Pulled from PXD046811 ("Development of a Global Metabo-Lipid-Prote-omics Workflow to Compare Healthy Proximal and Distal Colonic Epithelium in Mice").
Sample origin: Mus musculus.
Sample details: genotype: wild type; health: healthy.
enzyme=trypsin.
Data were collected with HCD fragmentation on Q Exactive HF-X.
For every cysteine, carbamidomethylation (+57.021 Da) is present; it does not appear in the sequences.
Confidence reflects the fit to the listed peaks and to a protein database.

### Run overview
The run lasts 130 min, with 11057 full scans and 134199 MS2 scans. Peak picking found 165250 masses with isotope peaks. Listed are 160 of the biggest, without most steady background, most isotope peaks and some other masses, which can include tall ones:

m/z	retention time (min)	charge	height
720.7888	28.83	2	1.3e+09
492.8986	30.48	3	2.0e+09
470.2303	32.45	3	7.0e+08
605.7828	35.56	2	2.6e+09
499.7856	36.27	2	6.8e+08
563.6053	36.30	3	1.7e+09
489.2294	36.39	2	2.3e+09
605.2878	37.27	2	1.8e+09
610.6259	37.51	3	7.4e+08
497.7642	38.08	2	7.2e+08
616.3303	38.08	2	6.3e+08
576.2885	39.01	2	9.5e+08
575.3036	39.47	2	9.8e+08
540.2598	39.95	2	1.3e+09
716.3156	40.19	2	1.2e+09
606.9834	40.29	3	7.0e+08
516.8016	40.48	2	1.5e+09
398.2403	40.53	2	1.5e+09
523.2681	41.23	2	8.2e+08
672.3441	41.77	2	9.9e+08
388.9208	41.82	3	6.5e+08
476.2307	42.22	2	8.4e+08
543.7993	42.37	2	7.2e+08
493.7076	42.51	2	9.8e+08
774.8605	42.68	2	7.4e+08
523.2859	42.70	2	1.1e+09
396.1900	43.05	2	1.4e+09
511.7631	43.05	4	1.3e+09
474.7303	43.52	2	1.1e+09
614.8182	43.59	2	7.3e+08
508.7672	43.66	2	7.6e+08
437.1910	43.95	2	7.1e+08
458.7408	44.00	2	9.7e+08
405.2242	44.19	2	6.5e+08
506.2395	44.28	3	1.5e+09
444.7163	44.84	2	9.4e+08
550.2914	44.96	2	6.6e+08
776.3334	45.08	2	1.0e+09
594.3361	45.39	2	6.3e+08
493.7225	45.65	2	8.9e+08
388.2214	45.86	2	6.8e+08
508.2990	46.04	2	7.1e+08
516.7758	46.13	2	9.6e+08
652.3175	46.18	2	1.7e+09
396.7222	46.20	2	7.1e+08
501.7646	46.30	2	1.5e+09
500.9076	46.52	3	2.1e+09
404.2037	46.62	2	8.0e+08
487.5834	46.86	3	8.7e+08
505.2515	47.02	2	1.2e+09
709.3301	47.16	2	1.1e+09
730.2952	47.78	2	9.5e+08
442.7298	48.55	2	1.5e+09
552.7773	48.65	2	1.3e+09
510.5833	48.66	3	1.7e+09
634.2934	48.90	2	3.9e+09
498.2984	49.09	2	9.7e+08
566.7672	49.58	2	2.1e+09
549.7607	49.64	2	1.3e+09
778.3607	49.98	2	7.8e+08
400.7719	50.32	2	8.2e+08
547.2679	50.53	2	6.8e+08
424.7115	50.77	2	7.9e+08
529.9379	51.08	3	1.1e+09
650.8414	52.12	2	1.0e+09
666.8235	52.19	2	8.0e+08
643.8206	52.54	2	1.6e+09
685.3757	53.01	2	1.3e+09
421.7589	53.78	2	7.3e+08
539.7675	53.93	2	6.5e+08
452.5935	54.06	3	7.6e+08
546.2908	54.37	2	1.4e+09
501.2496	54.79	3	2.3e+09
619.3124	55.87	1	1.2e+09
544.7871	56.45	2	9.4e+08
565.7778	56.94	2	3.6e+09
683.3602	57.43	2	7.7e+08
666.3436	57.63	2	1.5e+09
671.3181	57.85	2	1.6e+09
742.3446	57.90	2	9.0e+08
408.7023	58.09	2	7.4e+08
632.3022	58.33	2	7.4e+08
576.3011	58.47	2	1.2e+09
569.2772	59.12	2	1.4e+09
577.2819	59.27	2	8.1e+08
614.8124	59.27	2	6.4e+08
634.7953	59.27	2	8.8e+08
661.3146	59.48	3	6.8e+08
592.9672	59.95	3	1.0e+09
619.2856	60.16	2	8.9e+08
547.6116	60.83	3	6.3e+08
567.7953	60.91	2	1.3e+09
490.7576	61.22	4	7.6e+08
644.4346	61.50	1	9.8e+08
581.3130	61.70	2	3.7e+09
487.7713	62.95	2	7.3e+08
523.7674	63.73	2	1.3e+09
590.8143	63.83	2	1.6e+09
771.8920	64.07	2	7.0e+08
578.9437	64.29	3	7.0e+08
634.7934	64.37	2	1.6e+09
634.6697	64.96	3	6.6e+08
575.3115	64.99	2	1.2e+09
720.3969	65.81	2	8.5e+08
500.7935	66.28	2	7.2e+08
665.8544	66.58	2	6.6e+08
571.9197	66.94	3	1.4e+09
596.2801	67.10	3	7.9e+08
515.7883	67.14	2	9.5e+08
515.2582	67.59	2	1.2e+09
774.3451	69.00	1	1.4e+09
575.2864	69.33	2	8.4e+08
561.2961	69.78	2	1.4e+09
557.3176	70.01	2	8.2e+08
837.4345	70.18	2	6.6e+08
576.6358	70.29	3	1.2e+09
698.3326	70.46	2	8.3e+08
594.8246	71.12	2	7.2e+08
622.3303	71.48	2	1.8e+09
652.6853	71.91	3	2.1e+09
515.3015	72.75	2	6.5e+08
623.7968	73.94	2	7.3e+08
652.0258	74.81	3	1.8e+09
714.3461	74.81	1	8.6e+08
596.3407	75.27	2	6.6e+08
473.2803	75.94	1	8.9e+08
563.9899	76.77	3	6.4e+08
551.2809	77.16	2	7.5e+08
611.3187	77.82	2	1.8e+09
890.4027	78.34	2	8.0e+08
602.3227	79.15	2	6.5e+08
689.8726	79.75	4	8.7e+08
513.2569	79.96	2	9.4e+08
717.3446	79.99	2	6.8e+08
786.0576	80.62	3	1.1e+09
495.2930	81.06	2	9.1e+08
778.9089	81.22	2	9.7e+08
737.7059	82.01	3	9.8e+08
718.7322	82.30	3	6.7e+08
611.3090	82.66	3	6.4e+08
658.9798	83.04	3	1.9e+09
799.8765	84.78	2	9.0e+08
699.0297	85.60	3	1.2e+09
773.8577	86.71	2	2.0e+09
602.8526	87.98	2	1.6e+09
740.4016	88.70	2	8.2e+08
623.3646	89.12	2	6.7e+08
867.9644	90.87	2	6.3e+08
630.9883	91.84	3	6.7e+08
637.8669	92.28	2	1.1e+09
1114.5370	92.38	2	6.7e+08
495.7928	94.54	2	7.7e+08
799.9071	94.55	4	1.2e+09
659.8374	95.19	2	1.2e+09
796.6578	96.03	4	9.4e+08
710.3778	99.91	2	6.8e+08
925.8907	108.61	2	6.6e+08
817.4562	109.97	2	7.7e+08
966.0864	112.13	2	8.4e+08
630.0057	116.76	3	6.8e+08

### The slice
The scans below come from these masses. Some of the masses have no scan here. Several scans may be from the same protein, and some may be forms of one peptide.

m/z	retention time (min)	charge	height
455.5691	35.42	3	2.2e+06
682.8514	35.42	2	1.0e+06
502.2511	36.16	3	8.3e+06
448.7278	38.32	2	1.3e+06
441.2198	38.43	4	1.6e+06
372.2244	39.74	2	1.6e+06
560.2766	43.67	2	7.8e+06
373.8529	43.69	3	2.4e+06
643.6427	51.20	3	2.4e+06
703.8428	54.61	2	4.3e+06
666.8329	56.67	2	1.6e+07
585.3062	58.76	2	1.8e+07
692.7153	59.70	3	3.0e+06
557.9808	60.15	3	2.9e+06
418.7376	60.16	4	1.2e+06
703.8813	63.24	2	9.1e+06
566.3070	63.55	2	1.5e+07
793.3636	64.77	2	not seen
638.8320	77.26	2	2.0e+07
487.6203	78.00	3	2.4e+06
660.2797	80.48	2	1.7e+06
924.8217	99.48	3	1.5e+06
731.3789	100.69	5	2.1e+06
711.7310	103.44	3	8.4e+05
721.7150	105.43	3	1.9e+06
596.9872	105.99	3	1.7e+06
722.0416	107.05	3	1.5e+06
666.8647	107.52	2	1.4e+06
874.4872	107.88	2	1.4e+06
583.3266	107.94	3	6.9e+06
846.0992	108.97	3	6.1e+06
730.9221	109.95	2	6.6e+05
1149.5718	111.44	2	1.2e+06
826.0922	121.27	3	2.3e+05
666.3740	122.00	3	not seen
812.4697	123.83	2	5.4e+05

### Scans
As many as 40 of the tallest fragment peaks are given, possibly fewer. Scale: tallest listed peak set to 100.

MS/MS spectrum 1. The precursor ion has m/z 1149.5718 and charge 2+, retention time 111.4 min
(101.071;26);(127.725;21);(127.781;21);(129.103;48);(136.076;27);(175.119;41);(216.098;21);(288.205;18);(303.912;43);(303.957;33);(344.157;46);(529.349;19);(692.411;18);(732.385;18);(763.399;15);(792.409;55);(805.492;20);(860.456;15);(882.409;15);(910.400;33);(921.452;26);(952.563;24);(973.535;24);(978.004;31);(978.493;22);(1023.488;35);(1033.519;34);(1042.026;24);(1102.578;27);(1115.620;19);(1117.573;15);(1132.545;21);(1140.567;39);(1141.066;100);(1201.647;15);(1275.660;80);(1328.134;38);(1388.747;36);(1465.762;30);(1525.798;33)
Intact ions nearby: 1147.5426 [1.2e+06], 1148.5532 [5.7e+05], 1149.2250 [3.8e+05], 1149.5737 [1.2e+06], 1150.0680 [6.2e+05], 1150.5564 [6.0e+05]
Explained peaks:
y1	175.119
y2	288.205
y4	529.349
y5	692.411
y6	805.492
y7	952.563
y8	1115.620
y9	1275.660
y10	1388.747
y11	1525.798
y11(2+)	763.399
y14(2+)	921.452
y15(2+)	978.004
y16(2+)	1042.026
b2	216.098
b3	344.157
b8	910.400
b9	1023.488
y16-17(2+)	1033.519
a8	882.409
p-18(2+)	1140.567
p-17(2+)	1141.066
imm(Q)	101.071
imm(Y)	136.076
Interpretation: SQQLSNDHICYFLYQILR
Match confidence: 0.99
Other contenders: -
Source protein: Mitogen-activated protein kinase 3 (Mapk3, Q63844)

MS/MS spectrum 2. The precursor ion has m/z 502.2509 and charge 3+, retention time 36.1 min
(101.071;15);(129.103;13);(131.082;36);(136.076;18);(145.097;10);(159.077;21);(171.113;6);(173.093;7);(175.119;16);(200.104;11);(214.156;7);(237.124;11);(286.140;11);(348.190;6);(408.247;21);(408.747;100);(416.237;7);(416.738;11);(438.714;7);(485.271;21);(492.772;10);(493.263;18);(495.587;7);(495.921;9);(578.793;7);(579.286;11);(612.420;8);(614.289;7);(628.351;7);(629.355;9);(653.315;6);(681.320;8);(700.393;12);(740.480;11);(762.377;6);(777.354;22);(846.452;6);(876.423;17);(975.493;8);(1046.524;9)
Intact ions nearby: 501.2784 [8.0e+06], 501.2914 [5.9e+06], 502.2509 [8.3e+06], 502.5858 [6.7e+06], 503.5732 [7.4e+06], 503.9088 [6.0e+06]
Explained peaks:
y4	348.190
y6	614.289
y7	777.354
y8	876.423
y8(2+)	438.714
y9	975.493
y10	1046.524
b2	159.077
b11(2+)	579.286
y1-18	129.103
y11-18(2+)	578.793
a2	131.082
imm(Q)	101.071
imm(Y)	136.076
Interpretation: SATAQAVVYEHGSGK
Match confidence: 0.99
Other contenders: -
Source protein: Small ribosomal subunit protein uS9m (Mrps9, Q9D7N3)

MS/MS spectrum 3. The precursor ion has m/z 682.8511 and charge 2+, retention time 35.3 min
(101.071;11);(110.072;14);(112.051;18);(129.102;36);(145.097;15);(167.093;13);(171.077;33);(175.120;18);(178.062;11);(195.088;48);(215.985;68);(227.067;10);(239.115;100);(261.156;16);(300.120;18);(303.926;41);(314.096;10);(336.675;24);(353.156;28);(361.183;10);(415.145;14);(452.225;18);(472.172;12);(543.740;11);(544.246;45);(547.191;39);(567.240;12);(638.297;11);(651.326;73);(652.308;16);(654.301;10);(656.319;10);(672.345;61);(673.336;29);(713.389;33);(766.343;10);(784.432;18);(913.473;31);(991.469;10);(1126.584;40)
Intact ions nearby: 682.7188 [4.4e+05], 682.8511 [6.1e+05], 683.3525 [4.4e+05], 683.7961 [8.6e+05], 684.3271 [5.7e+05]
Explained peaks:
y2	261.156
y6	713.389
y7	784.432
y8	913.473
y10	1126.584
b2	239.115
b3	353.156
b4	452.225
b6	652.308
y1-18	129.102
imm(Q)	101.071
imm(H)	110.072
Interpretation: THNVEAPNLQNK
Match confidence: 0.99
Other contenders: -
Source protein: Chloride channel accessory 3B (Clca3b, E9PUL3)

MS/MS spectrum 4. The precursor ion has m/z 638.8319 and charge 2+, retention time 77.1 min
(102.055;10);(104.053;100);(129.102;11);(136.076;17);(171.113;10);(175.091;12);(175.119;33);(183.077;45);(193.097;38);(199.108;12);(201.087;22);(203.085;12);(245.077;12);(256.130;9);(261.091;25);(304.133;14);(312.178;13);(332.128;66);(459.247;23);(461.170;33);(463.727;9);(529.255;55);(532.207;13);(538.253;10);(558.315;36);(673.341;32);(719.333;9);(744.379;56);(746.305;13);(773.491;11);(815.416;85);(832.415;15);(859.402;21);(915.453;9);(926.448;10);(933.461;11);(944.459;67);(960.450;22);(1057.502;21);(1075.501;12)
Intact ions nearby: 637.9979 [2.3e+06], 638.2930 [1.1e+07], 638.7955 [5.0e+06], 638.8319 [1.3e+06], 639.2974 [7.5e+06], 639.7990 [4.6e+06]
Explained peaks:
y1	175.119
y7	773.491
imm(E)	102.055
imm(M)	104.053
Interpretation: MNEETASLLLR
Match confidence: 0.55
Other contenders: MENETASLLLR [0.05]
The order of two neighbouring residues is in doubt.
Source protein: Carboxylesterase 1C (Ces1c, P23953), if the peptide is right

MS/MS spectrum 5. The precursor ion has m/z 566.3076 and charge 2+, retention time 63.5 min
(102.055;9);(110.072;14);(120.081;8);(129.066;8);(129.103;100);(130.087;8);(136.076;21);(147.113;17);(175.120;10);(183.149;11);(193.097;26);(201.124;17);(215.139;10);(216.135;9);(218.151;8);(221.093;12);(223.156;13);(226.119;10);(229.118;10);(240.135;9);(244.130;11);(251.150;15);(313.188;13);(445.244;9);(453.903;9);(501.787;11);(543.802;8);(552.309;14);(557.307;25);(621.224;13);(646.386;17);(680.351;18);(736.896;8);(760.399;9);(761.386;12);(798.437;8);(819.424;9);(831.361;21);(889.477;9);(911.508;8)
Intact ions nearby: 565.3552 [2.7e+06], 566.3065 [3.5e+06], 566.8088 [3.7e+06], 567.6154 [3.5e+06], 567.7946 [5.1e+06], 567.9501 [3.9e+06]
Explained peaks:
y1	147.113
y2	216.135
y3	313.188
y7	798.437
b2	221.093
b7	819.424
y1-18	129.103
y1-17	130.087
a2	193.097
p-18(2+)	557.307
imm(E)	102.055
imm(Y)	136.076
Interpretation: GYLDKLEPS[Dehydrated]K
Match confidence: 0.90
Other contenders: -
Source protein: ATP synthase F(1) complex subunit alpha, mitochondrial (Atp5f1a, Q03265)

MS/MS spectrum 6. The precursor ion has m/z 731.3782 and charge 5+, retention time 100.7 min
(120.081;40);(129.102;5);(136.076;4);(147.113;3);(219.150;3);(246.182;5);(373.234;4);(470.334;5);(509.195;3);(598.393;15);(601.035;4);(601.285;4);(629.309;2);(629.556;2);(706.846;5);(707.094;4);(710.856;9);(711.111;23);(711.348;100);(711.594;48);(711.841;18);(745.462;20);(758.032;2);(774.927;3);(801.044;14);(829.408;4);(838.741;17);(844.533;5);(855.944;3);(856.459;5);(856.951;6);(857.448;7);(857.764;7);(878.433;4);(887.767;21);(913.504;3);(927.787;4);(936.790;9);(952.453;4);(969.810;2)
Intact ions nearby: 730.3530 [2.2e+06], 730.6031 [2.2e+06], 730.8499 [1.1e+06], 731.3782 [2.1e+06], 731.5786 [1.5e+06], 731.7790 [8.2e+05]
Explained peaks:
y1	147.113
y4	470.334
y6	598.393
y7	745.462
y7(2+)	373.234
y8	844.533
b8	952.453
b20(3+)	758.032
b21(3+)	801.044
b22(3+)	838.741
b23(3+)	887.767
b24(3+)	936.790
b25(3+)	969.810
y1-18	129.102
imm(F)	120.081
imm(Y)	136.076
Interpretation: YRPSFVSDKRPQTVEGDHGDEIFFVFGAPLLK as its M+1 isotope
Match confidence: 0.85
Other contenders: -
Source protein: Carboxylesterase 1C (Ces1c, P23953)

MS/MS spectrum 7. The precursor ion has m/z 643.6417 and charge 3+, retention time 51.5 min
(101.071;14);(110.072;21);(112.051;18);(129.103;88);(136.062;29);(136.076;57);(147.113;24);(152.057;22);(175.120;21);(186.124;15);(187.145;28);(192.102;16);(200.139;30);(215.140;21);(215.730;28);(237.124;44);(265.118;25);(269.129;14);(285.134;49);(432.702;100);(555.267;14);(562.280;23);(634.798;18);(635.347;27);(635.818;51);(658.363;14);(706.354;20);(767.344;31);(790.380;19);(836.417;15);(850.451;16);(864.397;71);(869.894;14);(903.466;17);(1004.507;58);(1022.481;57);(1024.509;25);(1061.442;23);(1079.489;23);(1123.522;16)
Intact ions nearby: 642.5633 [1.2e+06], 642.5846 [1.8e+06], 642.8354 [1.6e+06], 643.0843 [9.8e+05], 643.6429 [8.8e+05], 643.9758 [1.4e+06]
Explained peaks:
y1	175.120
y5	555.267
y7	767.344
y8	864.397
y8(2+)	432.702
y11	1079.489
b2	215.140
y5-18(2+)	269.129
a2	187.145
imm(H)	110.072
Interpretation: LTSGGSFTVSGAPPDGDHAR
Match confidence: 0.90
Other contenders: -
Source protein: Chloride channel accessory 3B (Clca3b, E9PUL3)

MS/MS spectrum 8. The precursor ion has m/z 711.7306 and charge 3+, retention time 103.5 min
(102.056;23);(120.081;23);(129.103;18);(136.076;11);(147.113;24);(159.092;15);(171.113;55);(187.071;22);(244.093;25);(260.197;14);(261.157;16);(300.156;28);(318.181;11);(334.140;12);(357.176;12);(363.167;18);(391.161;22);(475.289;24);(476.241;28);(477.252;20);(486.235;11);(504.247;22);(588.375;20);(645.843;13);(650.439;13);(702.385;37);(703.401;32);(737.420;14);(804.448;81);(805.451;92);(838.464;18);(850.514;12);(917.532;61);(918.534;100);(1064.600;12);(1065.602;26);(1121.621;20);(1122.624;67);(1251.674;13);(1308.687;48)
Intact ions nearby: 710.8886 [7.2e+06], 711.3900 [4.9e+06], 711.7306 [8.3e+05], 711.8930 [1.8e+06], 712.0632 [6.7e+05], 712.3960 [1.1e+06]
Explained peaks:
y1	147.113
y2	261.157
y6	737.420
y7	838.464
b6	650.439
b8	850.514
y1-18	129.103
imm(E)	102.056
imm(Y)	136.076
imm(W)	159.092
Interpretation: LRIPGIAETGTWTYSLLNK
Match confidence: 0.90
Other contenders: -
Source protein: Chloride channel accessory 3B (Clca3b, E9PUL3)
Looks chimeric with: IGEGFLTDLSQLK (2+, m/z 710.89): b2 171.113, y2 260.197, b3 300.156, b4 357.176, y4 475.289, b5 504.247, y5 588.375, y6 703.401, y7 804.448, y8 917.532, y9 1064.600, y10 1121.621

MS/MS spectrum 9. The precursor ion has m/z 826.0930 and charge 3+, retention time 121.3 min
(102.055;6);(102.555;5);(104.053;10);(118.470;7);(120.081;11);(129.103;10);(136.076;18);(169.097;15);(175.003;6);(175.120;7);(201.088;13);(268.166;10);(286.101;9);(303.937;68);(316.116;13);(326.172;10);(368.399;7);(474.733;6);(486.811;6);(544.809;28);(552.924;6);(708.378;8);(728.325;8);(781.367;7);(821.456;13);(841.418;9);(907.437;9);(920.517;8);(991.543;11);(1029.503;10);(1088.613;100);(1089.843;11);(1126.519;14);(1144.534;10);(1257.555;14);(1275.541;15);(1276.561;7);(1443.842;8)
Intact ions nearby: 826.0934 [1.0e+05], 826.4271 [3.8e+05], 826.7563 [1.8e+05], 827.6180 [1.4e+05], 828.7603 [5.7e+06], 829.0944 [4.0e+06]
Explained peaks:
y1	175.120
y5	708.378
y6	821.456
y7	920.517
y8	991.543
y9	1088.613
y9(2+)	544.809
b6	728.325
b7	841.418
b10	1144.534
b10-18	1126.519
b11-18	1257.555
internal PA	169.097
internal PAV	268.166
imm(E)	102.055
imm(M)	104.053
imm(F)	120.081
imm(Y)	136.076
Interpretation: FHSELNISESMIPAVIEQYLR
Match confidence: 0.90
Other contenders: -
Source protein: Carboxylesterase 1C (Ces1c, P23953)

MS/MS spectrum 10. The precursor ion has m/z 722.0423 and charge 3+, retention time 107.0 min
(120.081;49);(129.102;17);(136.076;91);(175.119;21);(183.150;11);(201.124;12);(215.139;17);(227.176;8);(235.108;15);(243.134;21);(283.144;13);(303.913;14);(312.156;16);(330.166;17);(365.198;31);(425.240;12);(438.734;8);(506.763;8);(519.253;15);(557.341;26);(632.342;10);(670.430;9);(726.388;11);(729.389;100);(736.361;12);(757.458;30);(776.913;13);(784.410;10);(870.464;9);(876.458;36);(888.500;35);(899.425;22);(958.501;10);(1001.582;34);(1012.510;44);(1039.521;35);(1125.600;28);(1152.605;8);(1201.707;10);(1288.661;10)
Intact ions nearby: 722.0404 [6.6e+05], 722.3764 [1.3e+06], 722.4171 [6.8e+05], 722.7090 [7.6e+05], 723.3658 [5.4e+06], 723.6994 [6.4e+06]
Explained peaks:
y1	175.119
y4	519.253
y5	632.342
y6	729.389
y6(2+)	365.198
y7	876.458
y7(2+)	438.734
y8	1039.521
y9	1152.605
b7	736.361
b8	899.425
b9	1012.510
b9(2+)	506.763
b10	1125.600
b11	1288.661
internal IT	215.139
internal LI	227.176
imm(F)	120.081
imm(Y)	136.076
Interpretation: IHVN[Deamidated]GVDYLIYFPITQDR
Match confidence: 0.65
Other contenders: -
Source protein: Small ribosomal subunit protein uS9m (Mrps9, Q9D7N3), if the peptide is right

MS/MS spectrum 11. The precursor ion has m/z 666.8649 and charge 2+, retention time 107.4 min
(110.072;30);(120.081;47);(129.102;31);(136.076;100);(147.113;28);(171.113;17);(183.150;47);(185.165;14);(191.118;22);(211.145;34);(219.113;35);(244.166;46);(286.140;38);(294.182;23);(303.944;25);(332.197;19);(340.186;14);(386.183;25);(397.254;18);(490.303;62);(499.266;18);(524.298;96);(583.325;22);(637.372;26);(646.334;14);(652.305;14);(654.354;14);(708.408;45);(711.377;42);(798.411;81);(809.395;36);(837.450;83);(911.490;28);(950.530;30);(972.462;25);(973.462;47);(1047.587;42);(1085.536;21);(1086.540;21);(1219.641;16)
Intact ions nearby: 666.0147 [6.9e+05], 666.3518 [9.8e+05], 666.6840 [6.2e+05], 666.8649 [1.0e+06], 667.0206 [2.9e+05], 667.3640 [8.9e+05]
Explained peaks:
y1	147.113
y2	294.182
y4	490.303
y5	637.372
y6	708.408
y7	837.450
y8	950.530
y9	1047.587
y9(2+)	524.298
y11	1219.641
b2	171.113
b3	286.140
y1-18	129.102
internal PLE	340.186
imm(F)	120.081
Interpretation: LGDPLEAFPVFK
Match confidence: 0.99
Other contenders: -
Source protein: N-alpha-acetyltransferase 40 (Naa40, Q8VE10)

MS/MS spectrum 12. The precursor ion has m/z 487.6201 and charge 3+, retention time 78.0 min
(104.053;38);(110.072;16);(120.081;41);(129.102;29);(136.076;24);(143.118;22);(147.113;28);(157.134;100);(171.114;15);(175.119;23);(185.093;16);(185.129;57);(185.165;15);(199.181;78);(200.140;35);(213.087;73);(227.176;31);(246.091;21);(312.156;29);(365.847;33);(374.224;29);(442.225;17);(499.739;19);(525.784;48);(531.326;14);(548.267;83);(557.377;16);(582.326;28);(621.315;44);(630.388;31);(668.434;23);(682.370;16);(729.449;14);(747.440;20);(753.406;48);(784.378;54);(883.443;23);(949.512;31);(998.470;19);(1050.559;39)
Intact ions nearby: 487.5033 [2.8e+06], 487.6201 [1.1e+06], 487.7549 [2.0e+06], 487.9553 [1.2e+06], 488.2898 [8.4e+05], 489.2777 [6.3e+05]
Explained peaks:
y1	147.113
y5	531.326
y9	949.512
y10	1050.559
y10(2+)	525.784
y11(2+)	582.326
b2	185.129
y1-18	129.102
a2	157.134
imm(F)	120.081
Interpretation: ALLLTGDFVQAGKK
Match confidence: 0.99
Other contenders: -
Source protein: Large ribosomal subunit protein mL46 (Mrpl46, Q9EQI8)
Looks chimeric with: GFGHIGIAVPDVYSACKR (4+, m/z 487.50): y1 175.119, y5 621.315, b7 682.370, b8 753.406, y6 784.378, y7 883.443, y8 998.470

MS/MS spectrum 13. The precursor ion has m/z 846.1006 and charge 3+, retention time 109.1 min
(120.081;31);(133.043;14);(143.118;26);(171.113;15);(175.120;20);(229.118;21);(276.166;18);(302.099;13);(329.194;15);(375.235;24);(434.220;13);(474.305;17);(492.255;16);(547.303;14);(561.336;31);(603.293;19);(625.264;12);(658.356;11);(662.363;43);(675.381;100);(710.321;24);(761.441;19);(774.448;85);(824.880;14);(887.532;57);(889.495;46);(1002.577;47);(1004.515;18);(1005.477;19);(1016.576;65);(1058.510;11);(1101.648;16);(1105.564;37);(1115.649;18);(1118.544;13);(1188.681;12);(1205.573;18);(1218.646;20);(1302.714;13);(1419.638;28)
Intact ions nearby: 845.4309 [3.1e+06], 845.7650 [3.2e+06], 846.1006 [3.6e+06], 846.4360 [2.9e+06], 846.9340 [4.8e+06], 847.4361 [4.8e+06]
Explained peaks:
y1	175.120
y3	329.194
y4	492.255
y6	662.363
y8	889.495
y9	1004.515
y10	1105.564
y11	1218.646
b9	1058.510
b10	1205.573
b10(2+)	603.293
imm(F)	120.081
Interpretation: GQYIHFTPNFLLTDNLGIYGPR
Match confidence: 0.90
Other contenders: -
Source protein: Chloride channel accessory 3B (Clca3b, E9PUL3)
Looks chimeric with: SSSENSVLQTLLQMR (2+, m/z 846.94): y3 434.220, y4 547.303, y8 1002.577, y9 1101.648, y10 1188.681, y11 1302.714

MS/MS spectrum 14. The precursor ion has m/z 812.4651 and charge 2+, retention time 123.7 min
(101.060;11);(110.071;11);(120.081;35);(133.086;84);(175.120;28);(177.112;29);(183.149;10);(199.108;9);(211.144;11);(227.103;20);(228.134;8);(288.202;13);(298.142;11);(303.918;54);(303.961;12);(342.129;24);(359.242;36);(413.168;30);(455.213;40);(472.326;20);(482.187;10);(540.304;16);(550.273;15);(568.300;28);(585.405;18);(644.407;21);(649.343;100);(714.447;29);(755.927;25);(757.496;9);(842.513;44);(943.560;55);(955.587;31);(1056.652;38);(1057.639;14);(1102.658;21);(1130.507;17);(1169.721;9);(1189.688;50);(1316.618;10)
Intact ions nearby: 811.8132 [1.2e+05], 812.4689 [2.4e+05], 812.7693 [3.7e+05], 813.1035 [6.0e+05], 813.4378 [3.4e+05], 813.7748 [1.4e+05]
Explained peaks:
y1	175.120
y6	644.407
y7	757.496
y9	943.560
y10	1056.652
y11	1169.721
y14(2+)	755.927
b2	211.144
b4	455.213
b5	568.300
a2	183.149
a5	540.304
internal PED	342.129
Interpretation: IPEDILGEIAVSIVR
Match confidence: 0.90
Other contenders: -
Source protein: Dual specificity mitogen-activated protein kinase kinase 3 (Map2k3, O09110)

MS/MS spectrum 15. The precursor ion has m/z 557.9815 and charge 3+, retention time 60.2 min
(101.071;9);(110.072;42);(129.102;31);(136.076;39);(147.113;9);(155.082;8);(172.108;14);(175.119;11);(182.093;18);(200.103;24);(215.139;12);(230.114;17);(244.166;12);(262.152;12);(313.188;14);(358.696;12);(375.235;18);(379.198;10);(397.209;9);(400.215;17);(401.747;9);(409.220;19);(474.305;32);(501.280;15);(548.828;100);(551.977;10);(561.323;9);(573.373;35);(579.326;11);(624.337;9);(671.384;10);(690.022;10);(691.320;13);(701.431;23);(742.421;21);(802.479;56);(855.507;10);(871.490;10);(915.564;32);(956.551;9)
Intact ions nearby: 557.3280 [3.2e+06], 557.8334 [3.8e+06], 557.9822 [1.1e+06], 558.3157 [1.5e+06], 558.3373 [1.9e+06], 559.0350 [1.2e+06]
Explained peaks:
y1	175.119
y5	501.280
y7	671.384
y8	742.421
y9	855.507
y10	956.551
b6	579.326
b7(2+)	358.696
b8(2+)	409.220
b8-18(2+)	400.215
p-18(3+)	551.977
internal SAA	230.114
imm(H)	110.072
Interpretation: HSGAIIHTIALGPSAAR
Match confidence: 0.90
Other contenders: -
Source protein: Chloride channel accessory 3B (Clca3b, E9PUL3)

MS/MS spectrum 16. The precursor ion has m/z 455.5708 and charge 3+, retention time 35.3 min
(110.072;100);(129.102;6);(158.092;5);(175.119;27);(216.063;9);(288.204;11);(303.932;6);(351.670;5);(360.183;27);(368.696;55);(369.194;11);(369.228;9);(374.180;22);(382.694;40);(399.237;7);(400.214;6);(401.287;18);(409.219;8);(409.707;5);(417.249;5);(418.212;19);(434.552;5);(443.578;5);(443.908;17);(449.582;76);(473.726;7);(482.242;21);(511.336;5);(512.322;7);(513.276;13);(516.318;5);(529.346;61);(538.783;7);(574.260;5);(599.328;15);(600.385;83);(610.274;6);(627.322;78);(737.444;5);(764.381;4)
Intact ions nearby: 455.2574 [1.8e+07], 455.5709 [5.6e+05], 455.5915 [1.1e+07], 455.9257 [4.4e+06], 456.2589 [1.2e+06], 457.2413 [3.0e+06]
Explained peaks:
y1-18	129.102
imm(H)	110.072
Interpretation: THNVEAPNLQNK
Match confidence: 0.60
Other contenders: -
Source protein: Chloride channel accessory 3B (Clca3b, E9PUL3), if the peptide is right
Looks chimeric with: RLENNHAQLLR (3+, m/z 455.26): y1 175.119, y2 288.204, b3 399.237, y3 401.287, b4 513.276, y4 529.346, y5 600.385, b5 627.322, y6 737.444, b6 764.381

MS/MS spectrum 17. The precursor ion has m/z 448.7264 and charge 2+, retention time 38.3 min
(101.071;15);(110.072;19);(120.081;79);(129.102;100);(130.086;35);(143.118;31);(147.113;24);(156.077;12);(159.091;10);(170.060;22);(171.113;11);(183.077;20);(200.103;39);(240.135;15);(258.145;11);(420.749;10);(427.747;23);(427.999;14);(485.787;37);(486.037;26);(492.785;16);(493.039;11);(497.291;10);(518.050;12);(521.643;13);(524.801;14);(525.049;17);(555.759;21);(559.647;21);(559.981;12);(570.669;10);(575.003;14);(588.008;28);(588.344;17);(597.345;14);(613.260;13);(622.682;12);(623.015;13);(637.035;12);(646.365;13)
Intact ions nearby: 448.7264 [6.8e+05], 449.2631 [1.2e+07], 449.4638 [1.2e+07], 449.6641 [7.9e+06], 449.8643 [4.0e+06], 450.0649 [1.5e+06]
Explained peaks:
y1	156.077
b2	171.113
a2	143.118
imm(H)	110.072
Interpretation: AVEDAALAH
Match confidence: 0.90
Other contenders: -
Source protein: MAP kinase-activated protein kinase 2 (Mapkapk2, P49138)

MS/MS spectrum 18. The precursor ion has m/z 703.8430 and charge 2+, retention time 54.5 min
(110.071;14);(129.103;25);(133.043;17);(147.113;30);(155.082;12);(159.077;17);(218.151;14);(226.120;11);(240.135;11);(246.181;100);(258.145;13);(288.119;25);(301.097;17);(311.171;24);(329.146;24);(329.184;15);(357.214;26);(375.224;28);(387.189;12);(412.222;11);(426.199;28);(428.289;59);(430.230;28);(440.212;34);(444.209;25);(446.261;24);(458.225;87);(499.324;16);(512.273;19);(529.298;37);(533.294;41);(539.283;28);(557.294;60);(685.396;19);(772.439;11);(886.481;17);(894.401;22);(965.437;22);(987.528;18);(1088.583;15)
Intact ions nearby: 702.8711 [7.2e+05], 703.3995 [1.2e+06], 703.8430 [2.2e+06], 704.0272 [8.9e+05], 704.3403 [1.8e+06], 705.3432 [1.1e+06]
Explained peaks: none
Interpretation: not identified

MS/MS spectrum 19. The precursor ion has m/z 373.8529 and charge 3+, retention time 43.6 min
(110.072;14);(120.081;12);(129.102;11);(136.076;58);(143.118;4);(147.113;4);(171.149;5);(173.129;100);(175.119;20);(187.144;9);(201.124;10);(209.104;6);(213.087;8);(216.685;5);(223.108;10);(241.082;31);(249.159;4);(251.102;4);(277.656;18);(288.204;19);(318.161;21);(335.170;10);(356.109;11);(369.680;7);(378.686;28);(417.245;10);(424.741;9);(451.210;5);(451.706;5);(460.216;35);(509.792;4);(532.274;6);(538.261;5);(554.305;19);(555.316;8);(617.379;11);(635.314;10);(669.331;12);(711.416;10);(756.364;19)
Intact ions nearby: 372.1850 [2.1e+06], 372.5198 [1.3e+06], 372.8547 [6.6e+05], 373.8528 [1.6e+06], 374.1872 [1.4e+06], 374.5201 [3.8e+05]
Explained peaks:
y1	175.119
y2	288.204
y3	417.245
y4	554.305
y4(2+)	277.656
y5	669.331
y5(2+)	335.170
y6	756.364
y6(2+)	378.686
y7(2+)	460.216
b2	201.124
y6-18(2+)	369.680
y7-17(2+)	451.706
a2	173.129
internal YS-28	223.108
internal YS	251.102
imm(H)	110.072
imm(Y)	136.076
Interpretation: SLYSDHELR
Match confidence: 0.99
Other contenders: -
Source protein: Large ribosomal subunit protein mL46 (Mrpl46, Q9EQI8)

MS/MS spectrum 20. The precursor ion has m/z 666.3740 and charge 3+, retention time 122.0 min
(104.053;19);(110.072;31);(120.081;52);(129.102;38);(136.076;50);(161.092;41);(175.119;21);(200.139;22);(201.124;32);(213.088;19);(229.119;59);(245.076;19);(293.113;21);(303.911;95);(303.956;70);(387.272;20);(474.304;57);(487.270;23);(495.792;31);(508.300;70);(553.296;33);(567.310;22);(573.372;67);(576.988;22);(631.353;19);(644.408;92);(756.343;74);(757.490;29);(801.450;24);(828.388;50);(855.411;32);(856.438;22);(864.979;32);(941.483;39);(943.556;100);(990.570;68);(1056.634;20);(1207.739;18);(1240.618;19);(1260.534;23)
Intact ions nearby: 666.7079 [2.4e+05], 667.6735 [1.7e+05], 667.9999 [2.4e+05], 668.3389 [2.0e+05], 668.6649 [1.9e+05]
Compared with scan 14, the neutral mass is about 373.18 Da heavier. Recurring here: that scan's y1, y6, y7, y9 and y10. Shifted by that mass: scan 14's b4 to 828.388 (b7 here), b5 to 941.483 (b8 here).
Explained peaks:
y1	175.119
y3	387.272
y4	474.304
y5	573.372
y6	644.408
y7	757.490
y9	943.556
y10	1056.634
b4	487.270
b7	828.388
b8	941.483
b11	1240.618
imm(M)	104.053
Interpretation: NMKIPEDILGEIAVSIVR
Match confidence: 0.99
Other contenders: -
Source protein: Dual specificity mitogen-activated protein kinase kinase 3 (Map2k3, O09110)

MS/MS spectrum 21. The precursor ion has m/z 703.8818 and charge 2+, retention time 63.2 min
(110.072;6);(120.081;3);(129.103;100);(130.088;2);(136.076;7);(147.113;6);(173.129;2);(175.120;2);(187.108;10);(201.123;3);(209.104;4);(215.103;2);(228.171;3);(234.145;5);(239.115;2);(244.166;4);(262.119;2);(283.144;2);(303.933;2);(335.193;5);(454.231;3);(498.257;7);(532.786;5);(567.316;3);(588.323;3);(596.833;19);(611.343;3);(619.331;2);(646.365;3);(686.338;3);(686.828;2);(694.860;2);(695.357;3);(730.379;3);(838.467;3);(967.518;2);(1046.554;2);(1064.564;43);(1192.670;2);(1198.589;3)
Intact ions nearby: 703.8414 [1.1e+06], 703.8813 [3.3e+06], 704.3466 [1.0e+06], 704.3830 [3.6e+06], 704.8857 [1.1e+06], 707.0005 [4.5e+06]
Explained peaks:
y1	147.113
y2	234.145
y3	335.193
y4	498.257
y5	611.343
y7	838.467
y8	967.518
y9	1064.564
y9(2+)	532.786
y10	1192.670
y10(2+)	596.833
y11(2+)	646.365
b2	215.103
y1-18	129.103
y1-17	130.088
y9-18	1046.554
y10-17(2+)	588.323
a2	187.108
internal VK	228.171
internal PENL	454.231
internal PENLL	567.316
internal PENLLY	730.379
imm(Y)	136.076
Interpretation: DVKPENLLYTSK
Match confidence: 0.99
Other contenders: -
Source protein: MAP kinase-activated protein kinase 2 (Mapkapk2, P49138) (or a close relative)

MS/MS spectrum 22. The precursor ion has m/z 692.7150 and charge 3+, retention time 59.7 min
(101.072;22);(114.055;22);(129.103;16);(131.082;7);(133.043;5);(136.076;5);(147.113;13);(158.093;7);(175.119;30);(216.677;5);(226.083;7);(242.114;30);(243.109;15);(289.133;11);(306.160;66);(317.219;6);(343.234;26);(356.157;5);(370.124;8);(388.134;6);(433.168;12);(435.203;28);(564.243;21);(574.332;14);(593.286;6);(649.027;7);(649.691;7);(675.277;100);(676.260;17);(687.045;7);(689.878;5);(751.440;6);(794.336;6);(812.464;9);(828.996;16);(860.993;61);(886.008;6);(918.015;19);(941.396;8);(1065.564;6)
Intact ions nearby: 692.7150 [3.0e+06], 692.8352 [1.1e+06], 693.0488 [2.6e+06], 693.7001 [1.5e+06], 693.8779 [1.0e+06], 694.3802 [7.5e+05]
Explained peaks:
y1	147.113
y3	343.234
y14(2+)	812.464
y15(2+)	860.993
y15(3+)	574.332
y16(2+)	918.015
b1	114.055
b2	242.114
b3	356.157
y1-18	129.103
y15-64(2+)	828.996
b4-18	435.203
p-17(3+)	687.045
imm(Q)	101.072
Interpretation: [Acetyl]-AQNPSNM[Oxidation]EPLRKPLVPVK
Match confidence: 0.90
Other contenders: -
Source protein: Sulfotransferase (Sult1a1, E9QNL5)

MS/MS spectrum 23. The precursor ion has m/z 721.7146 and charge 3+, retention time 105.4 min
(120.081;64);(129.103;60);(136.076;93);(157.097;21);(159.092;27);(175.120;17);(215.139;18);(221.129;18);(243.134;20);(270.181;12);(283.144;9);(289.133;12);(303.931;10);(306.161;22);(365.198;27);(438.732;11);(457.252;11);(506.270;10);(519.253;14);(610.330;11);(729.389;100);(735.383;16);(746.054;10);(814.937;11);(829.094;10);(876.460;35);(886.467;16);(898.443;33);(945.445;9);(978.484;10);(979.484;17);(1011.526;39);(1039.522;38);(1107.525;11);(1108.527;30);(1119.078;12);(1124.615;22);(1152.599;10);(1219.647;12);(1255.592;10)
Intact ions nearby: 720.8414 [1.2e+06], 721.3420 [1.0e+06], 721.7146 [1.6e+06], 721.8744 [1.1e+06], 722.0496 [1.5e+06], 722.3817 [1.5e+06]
Explained peaks:
y1	175.120
y4	519.253
y6	729.389
y6(2+)	365.198
y7	876.460
y7(2+)	438.732
y8	1039.522
y9	1152.599
b7	735.383
b8	898.443
b9	1011.526
b9(2+)	506.270
b10	1124.615
internal GV-28	129.103
internal GV	157.097
internal IT	215.139
imm(F)	120.081
imm(Y)	136.076
Interpretation: IHVNGVDYLIYFPITQDR
Match confidence: 0.90
Other contenders: -
Source protein: Small ribosomal subunit protein uS9m (Mrps9, Q9D7N3)

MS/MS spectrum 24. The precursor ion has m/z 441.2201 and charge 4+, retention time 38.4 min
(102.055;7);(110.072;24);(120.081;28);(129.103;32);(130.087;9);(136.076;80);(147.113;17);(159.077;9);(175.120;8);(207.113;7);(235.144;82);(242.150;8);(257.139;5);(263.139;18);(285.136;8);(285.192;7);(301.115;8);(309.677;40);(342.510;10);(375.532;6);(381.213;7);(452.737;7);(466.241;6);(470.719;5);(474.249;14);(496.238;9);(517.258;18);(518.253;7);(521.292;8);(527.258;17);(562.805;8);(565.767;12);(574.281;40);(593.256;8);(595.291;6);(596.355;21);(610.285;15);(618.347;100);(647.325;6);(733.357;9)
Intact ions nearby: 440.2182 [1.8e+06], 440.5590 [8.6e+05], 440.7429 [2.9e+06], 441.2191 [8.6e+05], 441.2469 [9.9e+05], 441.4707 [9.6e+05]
Explained peaks:
y1	147.113
y3	381.213
y4	496.238
y5	610.285
y10(2+)	574.281
b2	285.136
b8(2+)	470.719
b9(2+)	527.258
y1-18	129.103
y1-17	130.087
y5-17	593.256
y10-17(2+)	565.767
b9-18(2+)	518.253
a2	257.139
internal NDA	301.115
imm(H)	110.072
imm(F)	120.081
imm(Y)	136.076
Interpretation: HFSDKHSTLVNDAYK
Match confidence: 0.99
Other contenders: -
Source protein: Iron-sulfur cluster co-chaperone protein HscB (Hscb, Q8K3A0)

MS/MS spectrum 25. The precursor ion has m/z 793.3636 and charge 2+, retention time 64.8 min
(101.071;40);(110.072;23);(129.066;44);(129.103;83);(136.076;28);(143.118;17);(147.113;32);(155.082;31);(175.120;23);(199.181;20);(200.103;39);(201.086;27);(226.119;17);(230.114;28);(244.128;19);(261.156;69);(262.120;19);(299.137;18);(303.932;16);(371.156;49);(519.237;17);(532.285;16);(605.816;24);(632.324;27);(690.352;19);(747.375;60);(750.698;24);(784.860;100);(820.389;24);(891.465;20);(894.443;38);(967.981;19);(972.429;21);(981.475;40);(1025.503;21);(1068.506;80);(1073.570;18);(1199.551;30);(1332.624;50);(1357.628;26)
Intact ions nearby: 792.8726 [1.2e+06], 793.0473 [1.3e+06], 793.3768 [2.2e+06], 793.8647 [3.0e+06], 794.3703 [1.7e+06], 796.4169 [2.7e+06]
Explained peaks:
y1	147.113
y2	261.156
y5	632.324
y10(2+)	605.816
y1-18	129.103
y2-17	244.128
p-17(2+)	784.860
imm(Q)	101.071
imm(H)	110.072
Interpretation: DEMHAQLQ[Deamidated]ELENK
Match confidence: 0.35
Other contenders: DEMHAQ[Deamidated]LQELENK [0.25]
The fragments leave the site open.
Source protein: SUN domain-containing protein 2 (Sun2, Q8BJS4), if the peptide is right

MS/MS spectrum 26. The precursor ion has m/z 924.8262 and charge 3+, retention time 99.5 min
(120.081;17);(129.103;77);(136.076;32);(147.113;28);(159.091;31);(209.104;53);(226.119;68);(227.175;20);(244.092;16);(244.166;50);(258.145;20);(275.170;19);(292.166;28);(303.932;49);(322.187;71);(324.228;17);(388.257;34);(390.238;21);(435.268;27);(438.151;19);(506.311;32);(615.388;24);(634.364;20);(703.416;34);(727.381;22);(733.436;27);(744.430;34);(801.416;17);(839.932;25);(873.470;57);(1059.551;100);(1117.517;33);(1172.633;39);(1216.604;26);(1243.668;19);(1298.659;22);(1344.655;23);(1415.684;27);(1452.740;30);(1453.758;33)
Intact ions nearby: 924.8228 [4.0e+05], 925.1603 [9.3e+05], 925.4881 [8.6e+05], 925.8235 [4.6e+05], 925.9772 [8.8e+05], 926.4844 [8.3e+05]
Explained peaks:
y1	147.113
y2	275.170
y3	388.257
y4(2+)	244.166
y6	744.430
y7	873.470
y9	1172.633
y10	1243.668
b2	292.166
b5	615.388
y1-18	129.103
y2-17	258.145
internal PII	324.228
imm(Y)	136.076
imm(W)	159.091
Interpretation: YKPIILTDDQVDQALWEEQVLQK
Match confidence: 0.90
Other contenders: -
Source protein: Mitochondrial import inner membrane translocase subunit Tim29 (Timm29, Q8BGX2)

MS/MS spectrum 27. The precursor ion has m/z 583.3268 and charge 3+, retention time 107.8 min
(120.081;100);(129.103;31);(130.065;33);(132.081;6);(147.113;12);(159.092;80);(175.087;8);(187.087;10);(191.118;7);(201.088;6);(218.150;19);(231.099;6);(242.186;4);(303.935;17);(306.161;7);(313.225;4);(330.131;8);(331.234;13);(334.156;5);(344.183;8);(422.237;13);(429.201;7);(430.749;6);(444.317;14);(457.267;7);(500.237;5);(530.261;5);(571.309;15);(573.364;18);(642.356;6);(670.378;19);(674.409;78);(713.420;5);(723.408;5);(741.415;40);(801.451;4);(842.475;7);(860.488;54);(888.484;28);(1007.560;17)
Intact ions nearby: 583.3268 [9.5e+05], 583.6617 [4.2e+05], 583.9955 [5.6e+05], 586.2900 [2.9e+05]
Explained peaks:
y1	147.113
y2	218.150
y3	331.234
y4	444.317
y5	573.364
y6	674.409
y7	860.488
y7(2+)	430.749
y8	1007.560
b2	242.186
b3	313.225
b5	571.309
b6	670.378
b7	741.415
b8	888.484
y1-18	129.103
y7-18	842.475
y7-17(2+)	422.237
b7-18	723.408
a7	713.420
internal AE	201.088
internal TE	231.099
internal FW-28	306.161
internal AEE	330.131
internal FW	334.156
internal TEL	344.183
internal AEEV	429.201
internal TELL	457.267
internal WTEL	530.261
imm(F)	120.081
imm(W)	159.092
Interpretation: LKAEEVAFWTELLAK
Match confidence: 0.99
Other contenders: -
Source protein: Carboxylesterase 1C (Ces1c, P23953)

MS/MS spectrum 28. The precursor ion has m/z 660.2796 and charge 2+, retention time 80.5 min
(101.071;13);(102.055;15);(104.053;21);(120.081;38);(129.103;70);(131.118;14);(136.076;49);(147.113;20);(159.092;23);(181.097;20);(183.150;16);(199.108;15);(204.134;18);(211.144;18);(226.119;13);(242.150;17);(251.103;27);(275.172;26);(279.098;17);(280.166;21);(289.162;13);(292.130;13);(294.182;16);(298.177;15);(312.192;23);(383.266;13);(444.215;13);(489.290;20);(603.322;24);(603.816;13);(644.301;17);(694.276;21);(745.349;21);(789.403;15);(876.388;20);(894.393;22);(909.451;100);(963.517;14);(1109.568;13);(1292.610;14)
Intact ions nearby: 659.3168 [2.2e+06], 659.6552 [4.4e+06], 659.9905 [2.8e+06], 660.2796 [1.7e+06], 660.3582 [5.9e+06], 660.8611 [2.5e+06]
Explained peaks:
y2	289.162
y5	694.276
y7	894.393
b2	279.098
y7-18	876.388
a2	251.103
imm(M)	104.053
imm(F)	120.081
imm(Y)	136.076
Interpretation: DYFSLMNCNR
Match confidence: 0.90
Other contenders: -
Source protein: Iron-sulfur cluster co-chaperone protein HscB (Hscb, Q8K3A0)

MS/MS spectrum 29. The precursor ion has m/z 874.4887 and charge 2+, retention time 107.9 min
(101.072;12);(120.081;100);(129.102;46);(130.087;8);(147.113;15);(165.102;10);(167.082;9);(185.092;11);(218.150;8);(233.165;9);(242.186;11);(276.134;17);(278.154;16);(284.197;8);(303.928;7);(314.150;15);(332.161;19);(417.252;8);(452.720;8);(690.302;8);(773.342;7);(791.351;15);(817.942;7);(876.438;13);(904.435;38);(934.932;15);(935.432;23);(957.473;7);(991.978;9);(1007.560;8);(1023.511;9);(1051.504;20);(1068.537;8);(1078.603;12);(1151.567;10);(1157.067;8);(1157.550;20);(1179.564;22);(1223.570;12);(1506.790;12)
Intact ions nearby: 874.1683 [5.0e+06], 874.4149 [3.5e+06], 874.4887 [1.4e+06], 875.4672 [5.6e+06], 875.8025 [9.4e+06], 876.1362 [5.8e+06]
The same neutral mass as scan 27, at another charge and at about the same time. Recurring here: that scan's b2, y1, y2 and y8.
Explained peaks:
y1	147.113
y2	218.150
y8	1007.560
y9	1078.603
y13	1506.790
y14(2+)	817.942
b2	242.186
y1-18	129.102
y1-17	130.087
imm(F)	120.081
Interpretation: LKAEEVAFWTELLAK
Match confidence: 0.90
Other contenders: -
Source protein: Carboxylesterase 1C (Ces1c, P23953)
Looks chimeric with: FRCPETLFQPSFIGMESAGIHETTYNSIMK (4+, m/z 873.67): y2 278.154, b5 690.302, b6 791.351, b7 904.435, y8 957.473, b8 1051.504, b9 1179.564, y10 1223.570

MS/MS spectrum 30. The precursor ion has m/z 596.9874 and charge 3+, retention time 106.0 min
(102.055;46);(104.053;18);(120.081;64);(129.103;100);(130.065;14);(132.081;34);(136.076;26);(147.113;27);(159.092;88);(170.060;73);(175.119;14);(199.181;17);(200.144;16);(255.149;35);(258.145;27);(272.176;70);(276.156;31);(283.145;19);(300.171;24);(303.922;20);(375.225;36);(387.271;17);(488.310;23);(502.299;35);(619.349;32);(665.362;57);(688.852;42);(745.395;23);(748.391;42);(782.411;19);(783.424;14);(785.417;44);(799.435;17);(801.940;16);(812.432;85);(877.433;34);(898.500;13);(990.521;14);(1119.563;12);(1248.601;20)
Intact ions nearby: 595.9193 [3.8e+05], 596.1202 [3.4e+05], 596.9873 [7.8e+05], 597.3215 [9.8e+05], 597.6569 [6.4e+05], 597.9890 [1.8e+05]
Explained peaks:
y1	147.113
y2	276.156
y3	375.225
y4	488.310
y5	619.349
y6	748.391
y7	877.433
y8	990.521
y9	1119.563
y10	1248.601
y11(2+)	688.852
y12(2+)	745.395
y13(2+)	801.940
b2	300.171
b6	799.435
y1-18	129.103
y2-18	258.145
b6-17	782.411
a2	272.176
imm(E)	102.055
imm(M)	104.053
imm(W)	159.092
Interpretation: WLIKEELEEMLVEK
Match confidence: 0.99
Other contenders: -
Source protein: Small ribosomal subunit protein uS9m (Mrps9, Q9D7N3)

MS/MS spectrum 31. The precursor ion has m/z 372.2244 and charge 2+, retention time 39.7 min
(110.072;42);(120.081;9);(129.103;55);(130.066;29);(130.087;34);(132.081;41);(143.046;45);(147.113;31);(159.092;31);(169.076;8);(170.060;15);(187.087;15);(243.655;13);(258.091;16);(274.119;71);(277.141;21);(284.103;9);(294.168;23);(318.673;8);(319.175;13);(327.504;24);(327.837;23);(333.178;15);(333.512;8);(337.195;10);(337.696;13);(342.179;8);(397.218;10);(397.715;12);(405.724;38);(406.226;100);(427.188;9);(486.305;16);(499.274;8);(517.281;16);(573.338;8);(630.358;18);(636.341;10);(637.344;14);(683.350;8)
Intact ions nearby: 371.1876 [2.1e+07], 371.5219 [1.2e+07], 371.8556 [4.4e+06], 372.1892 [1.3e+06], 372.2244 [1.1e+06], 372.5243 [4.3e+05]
Explained peaks:
y4	486.305
y4(2+)	243.655
y5	573.338
y6	630.358
Interpretation: LGSPITR
Match confidence: 0.90
Other contenders: -
Source protein: Chloride channel accessory 3B (Clca3b, E9PUL3)

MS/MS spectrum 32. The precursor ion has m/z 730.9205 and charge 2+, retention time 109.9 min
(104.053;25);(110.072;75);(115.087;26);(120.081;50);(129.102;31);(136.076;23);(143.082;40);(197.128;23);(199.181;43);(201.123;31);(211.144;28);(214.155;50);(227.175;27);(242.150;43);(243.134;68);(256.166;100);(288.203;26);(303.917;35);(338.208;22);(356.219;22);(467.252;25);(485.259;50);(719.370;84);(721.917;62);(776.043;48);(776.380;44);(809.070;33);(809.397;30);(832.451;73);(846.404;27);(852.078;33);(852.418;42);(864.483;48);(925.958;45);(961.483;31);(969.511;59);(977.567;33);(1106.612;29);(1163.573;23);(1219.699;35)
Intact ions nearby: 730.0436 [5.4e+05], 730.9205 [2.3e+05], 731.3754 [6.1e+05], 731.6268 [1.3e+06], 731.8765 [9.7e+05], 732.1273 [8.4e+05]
Explained peaks:
y7	864.483
y8	977.567
y9	1106.612
y10	1219.699
b2	242.150
y1-18	129.102
b3-17	338.208
b4-17	467.252
a2	214.155
p-18(2+)	721.917
internal LLE	356.219
imm(Y)	136.076
Interpretation: QLLELYLQALEK
Match confidence: 0.90
Other contenders: -
Source protein: DNA fragmentation factor subunit alpha (Dffa, O54786)
Looks chimeric with: AALLEVFQEAHEQSVGMLHLTESINR (4+, m/z 731.38): b2 143.082, b3 256.166, y6 719.370, y7 832.451, y8 969.511

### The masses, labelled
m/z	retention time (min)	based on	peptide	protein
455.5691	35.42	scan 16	THNVEAPNLQNK (uncertain)	Clca3b, if the peptide is right
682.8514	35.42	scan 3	THNVEAPNLQNK	Clca3b
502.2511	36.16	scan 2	SATAQAVVYEHGSGK	Mrps9
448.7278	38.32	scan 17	AVEDAALAH	Mapkapk2
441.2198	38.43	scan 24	HFSDKHSTLVNDAYK	Hscb
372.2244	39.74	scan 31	LGSPITR	Clca3b
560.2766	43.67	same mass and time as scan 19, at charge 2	SLYSDHELR	Mrpl46
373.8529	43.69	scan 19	SLYSDHELR	Mrpl46
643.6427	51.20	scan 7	LTSGGSFTVSGAPPDGDHAR	Clca3b
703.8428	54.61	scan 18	not assigned	-
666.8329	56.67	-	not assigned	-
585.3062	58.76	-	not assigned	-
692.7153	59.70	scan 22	[Acetyl]-AQNPSNM[Oxidation]EPLRKPLVPVK	Sult1a1
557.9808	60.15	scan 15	HSGAIIHTIALGPSAAR	Clca3b
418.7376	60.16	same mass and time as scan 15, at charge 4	HSGAIIHTIALGPSAAR	Clca3b
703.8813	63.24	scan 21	DVKPENLLYTSK	Mapkapk2 (or a close relative)
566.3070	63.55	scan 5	GYLDKLEPS[Dehydrated]K	Atp5f1a
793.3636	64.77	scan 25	DEMHAQLQ[Deamidated]ELENK (only a guess)	Sun2, if the peptide is right
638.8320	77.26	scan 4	MNEETASLLLR (uncertain)	Ces1c, if the peptide is right
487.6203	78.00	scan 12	ALLLTGDFVQAGKK	Mrpl46
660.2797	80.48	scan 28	DYFSLMNCNR	Hscb
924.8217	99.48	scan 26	YKPIILTDDQVDQALWEEQVLQK	Timm29
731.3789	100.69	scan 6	YRPSFVSDKRPQTVEGDHGDEIFFVFGAPLLK as its M+1 isotope	Ces1c
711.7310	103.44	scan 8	LRIPGIAETGTWTYSLLNK	Clca3b
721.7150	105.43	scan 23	IHVNGVDYLIYFPITQDR	Mrps9
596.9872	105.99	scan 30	WLIKEELEEMLVEK	Mrps9
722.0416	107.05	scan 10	IHVN[Deamidated]GVDYLIYFPITQDR (uncertain)	Mrps9, if the peptide is right
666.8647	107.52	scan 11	LGDPLEAFPVFK	Naa40
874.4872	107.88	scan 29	LKAEEVAFWTELLAK	Ces1c
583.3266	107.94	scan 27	LKAEEVAFWTELLAK	Ces1c
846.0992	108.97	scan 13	GQYIHFTPNFLLTDNLGIYGPR	Clca3b
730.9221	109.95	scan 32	QLLELYLQALEK	Dffa
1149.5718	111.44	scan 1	SQQLSNDHICYFLYQILR	Mapk3
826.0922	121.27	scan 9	FHSELNISESMIPAVIEQYLR	Ces1c
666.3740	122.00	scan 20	NMKIPEDILGEIAVSIVR	Map2k3
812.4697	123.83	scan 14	IPEDILGEIAVSIVR	Map2k3

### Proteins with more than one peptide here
- Scans 2, 23 and 30: 3 peptides of Small ribosomal subunit protein uS9m (Mrps9, Q9D7N3). These scans cover residues 193-206 and 272-304 of its 390 residues. Scan 10 may belong here too.
- Scans 3, 7, 8, 13, 15 and 31: 6 peptides of Chloride channel accessory 3B (Clca3b, E9PUL3). These scans cover residues 128-149, 254-265, 321-327, 433-449, 560-578 and 739-758 of its 1044 residues. Scan 16 may belong here too.
- Scans 6, 9, 27 and 29: 3 peptides of Carboxylesterase 1C (Ces1c, P23953). These scans cover residues 372-392, 438-469 and 526-540 of its 554 residues. Scan 4 may belong here too.
- Scans 12 and 19: 2 peptides of Large ribosomal subunit protein mL46 (Mrpl46, Q9EQI8). These scans cover residues 80-88 and 234-247 of its 283 residues.
- Scans 14 and 20: 2 peptides of Dual specificity mitogen-activated protein kinase kinase 3 (Map2k3, O09110). These scans cover residues 158-175 of its 347 residues.
- Scans 17 and 21: 2 peptides of MAP kinase-activated protein kinase 2 (Mapkapk2, P49138). These scans cover residues 172-183 and 378-386 of its 386 residues. 1 of the peptides could also come from a close relative.
- Scans 24 and 28: 2 peptides of Iron-sulfur cluster co-chaperone protein HscB (Hscb, Q8K3A0). These scans cover residues 71-80 and 114-128 of its 234 residues.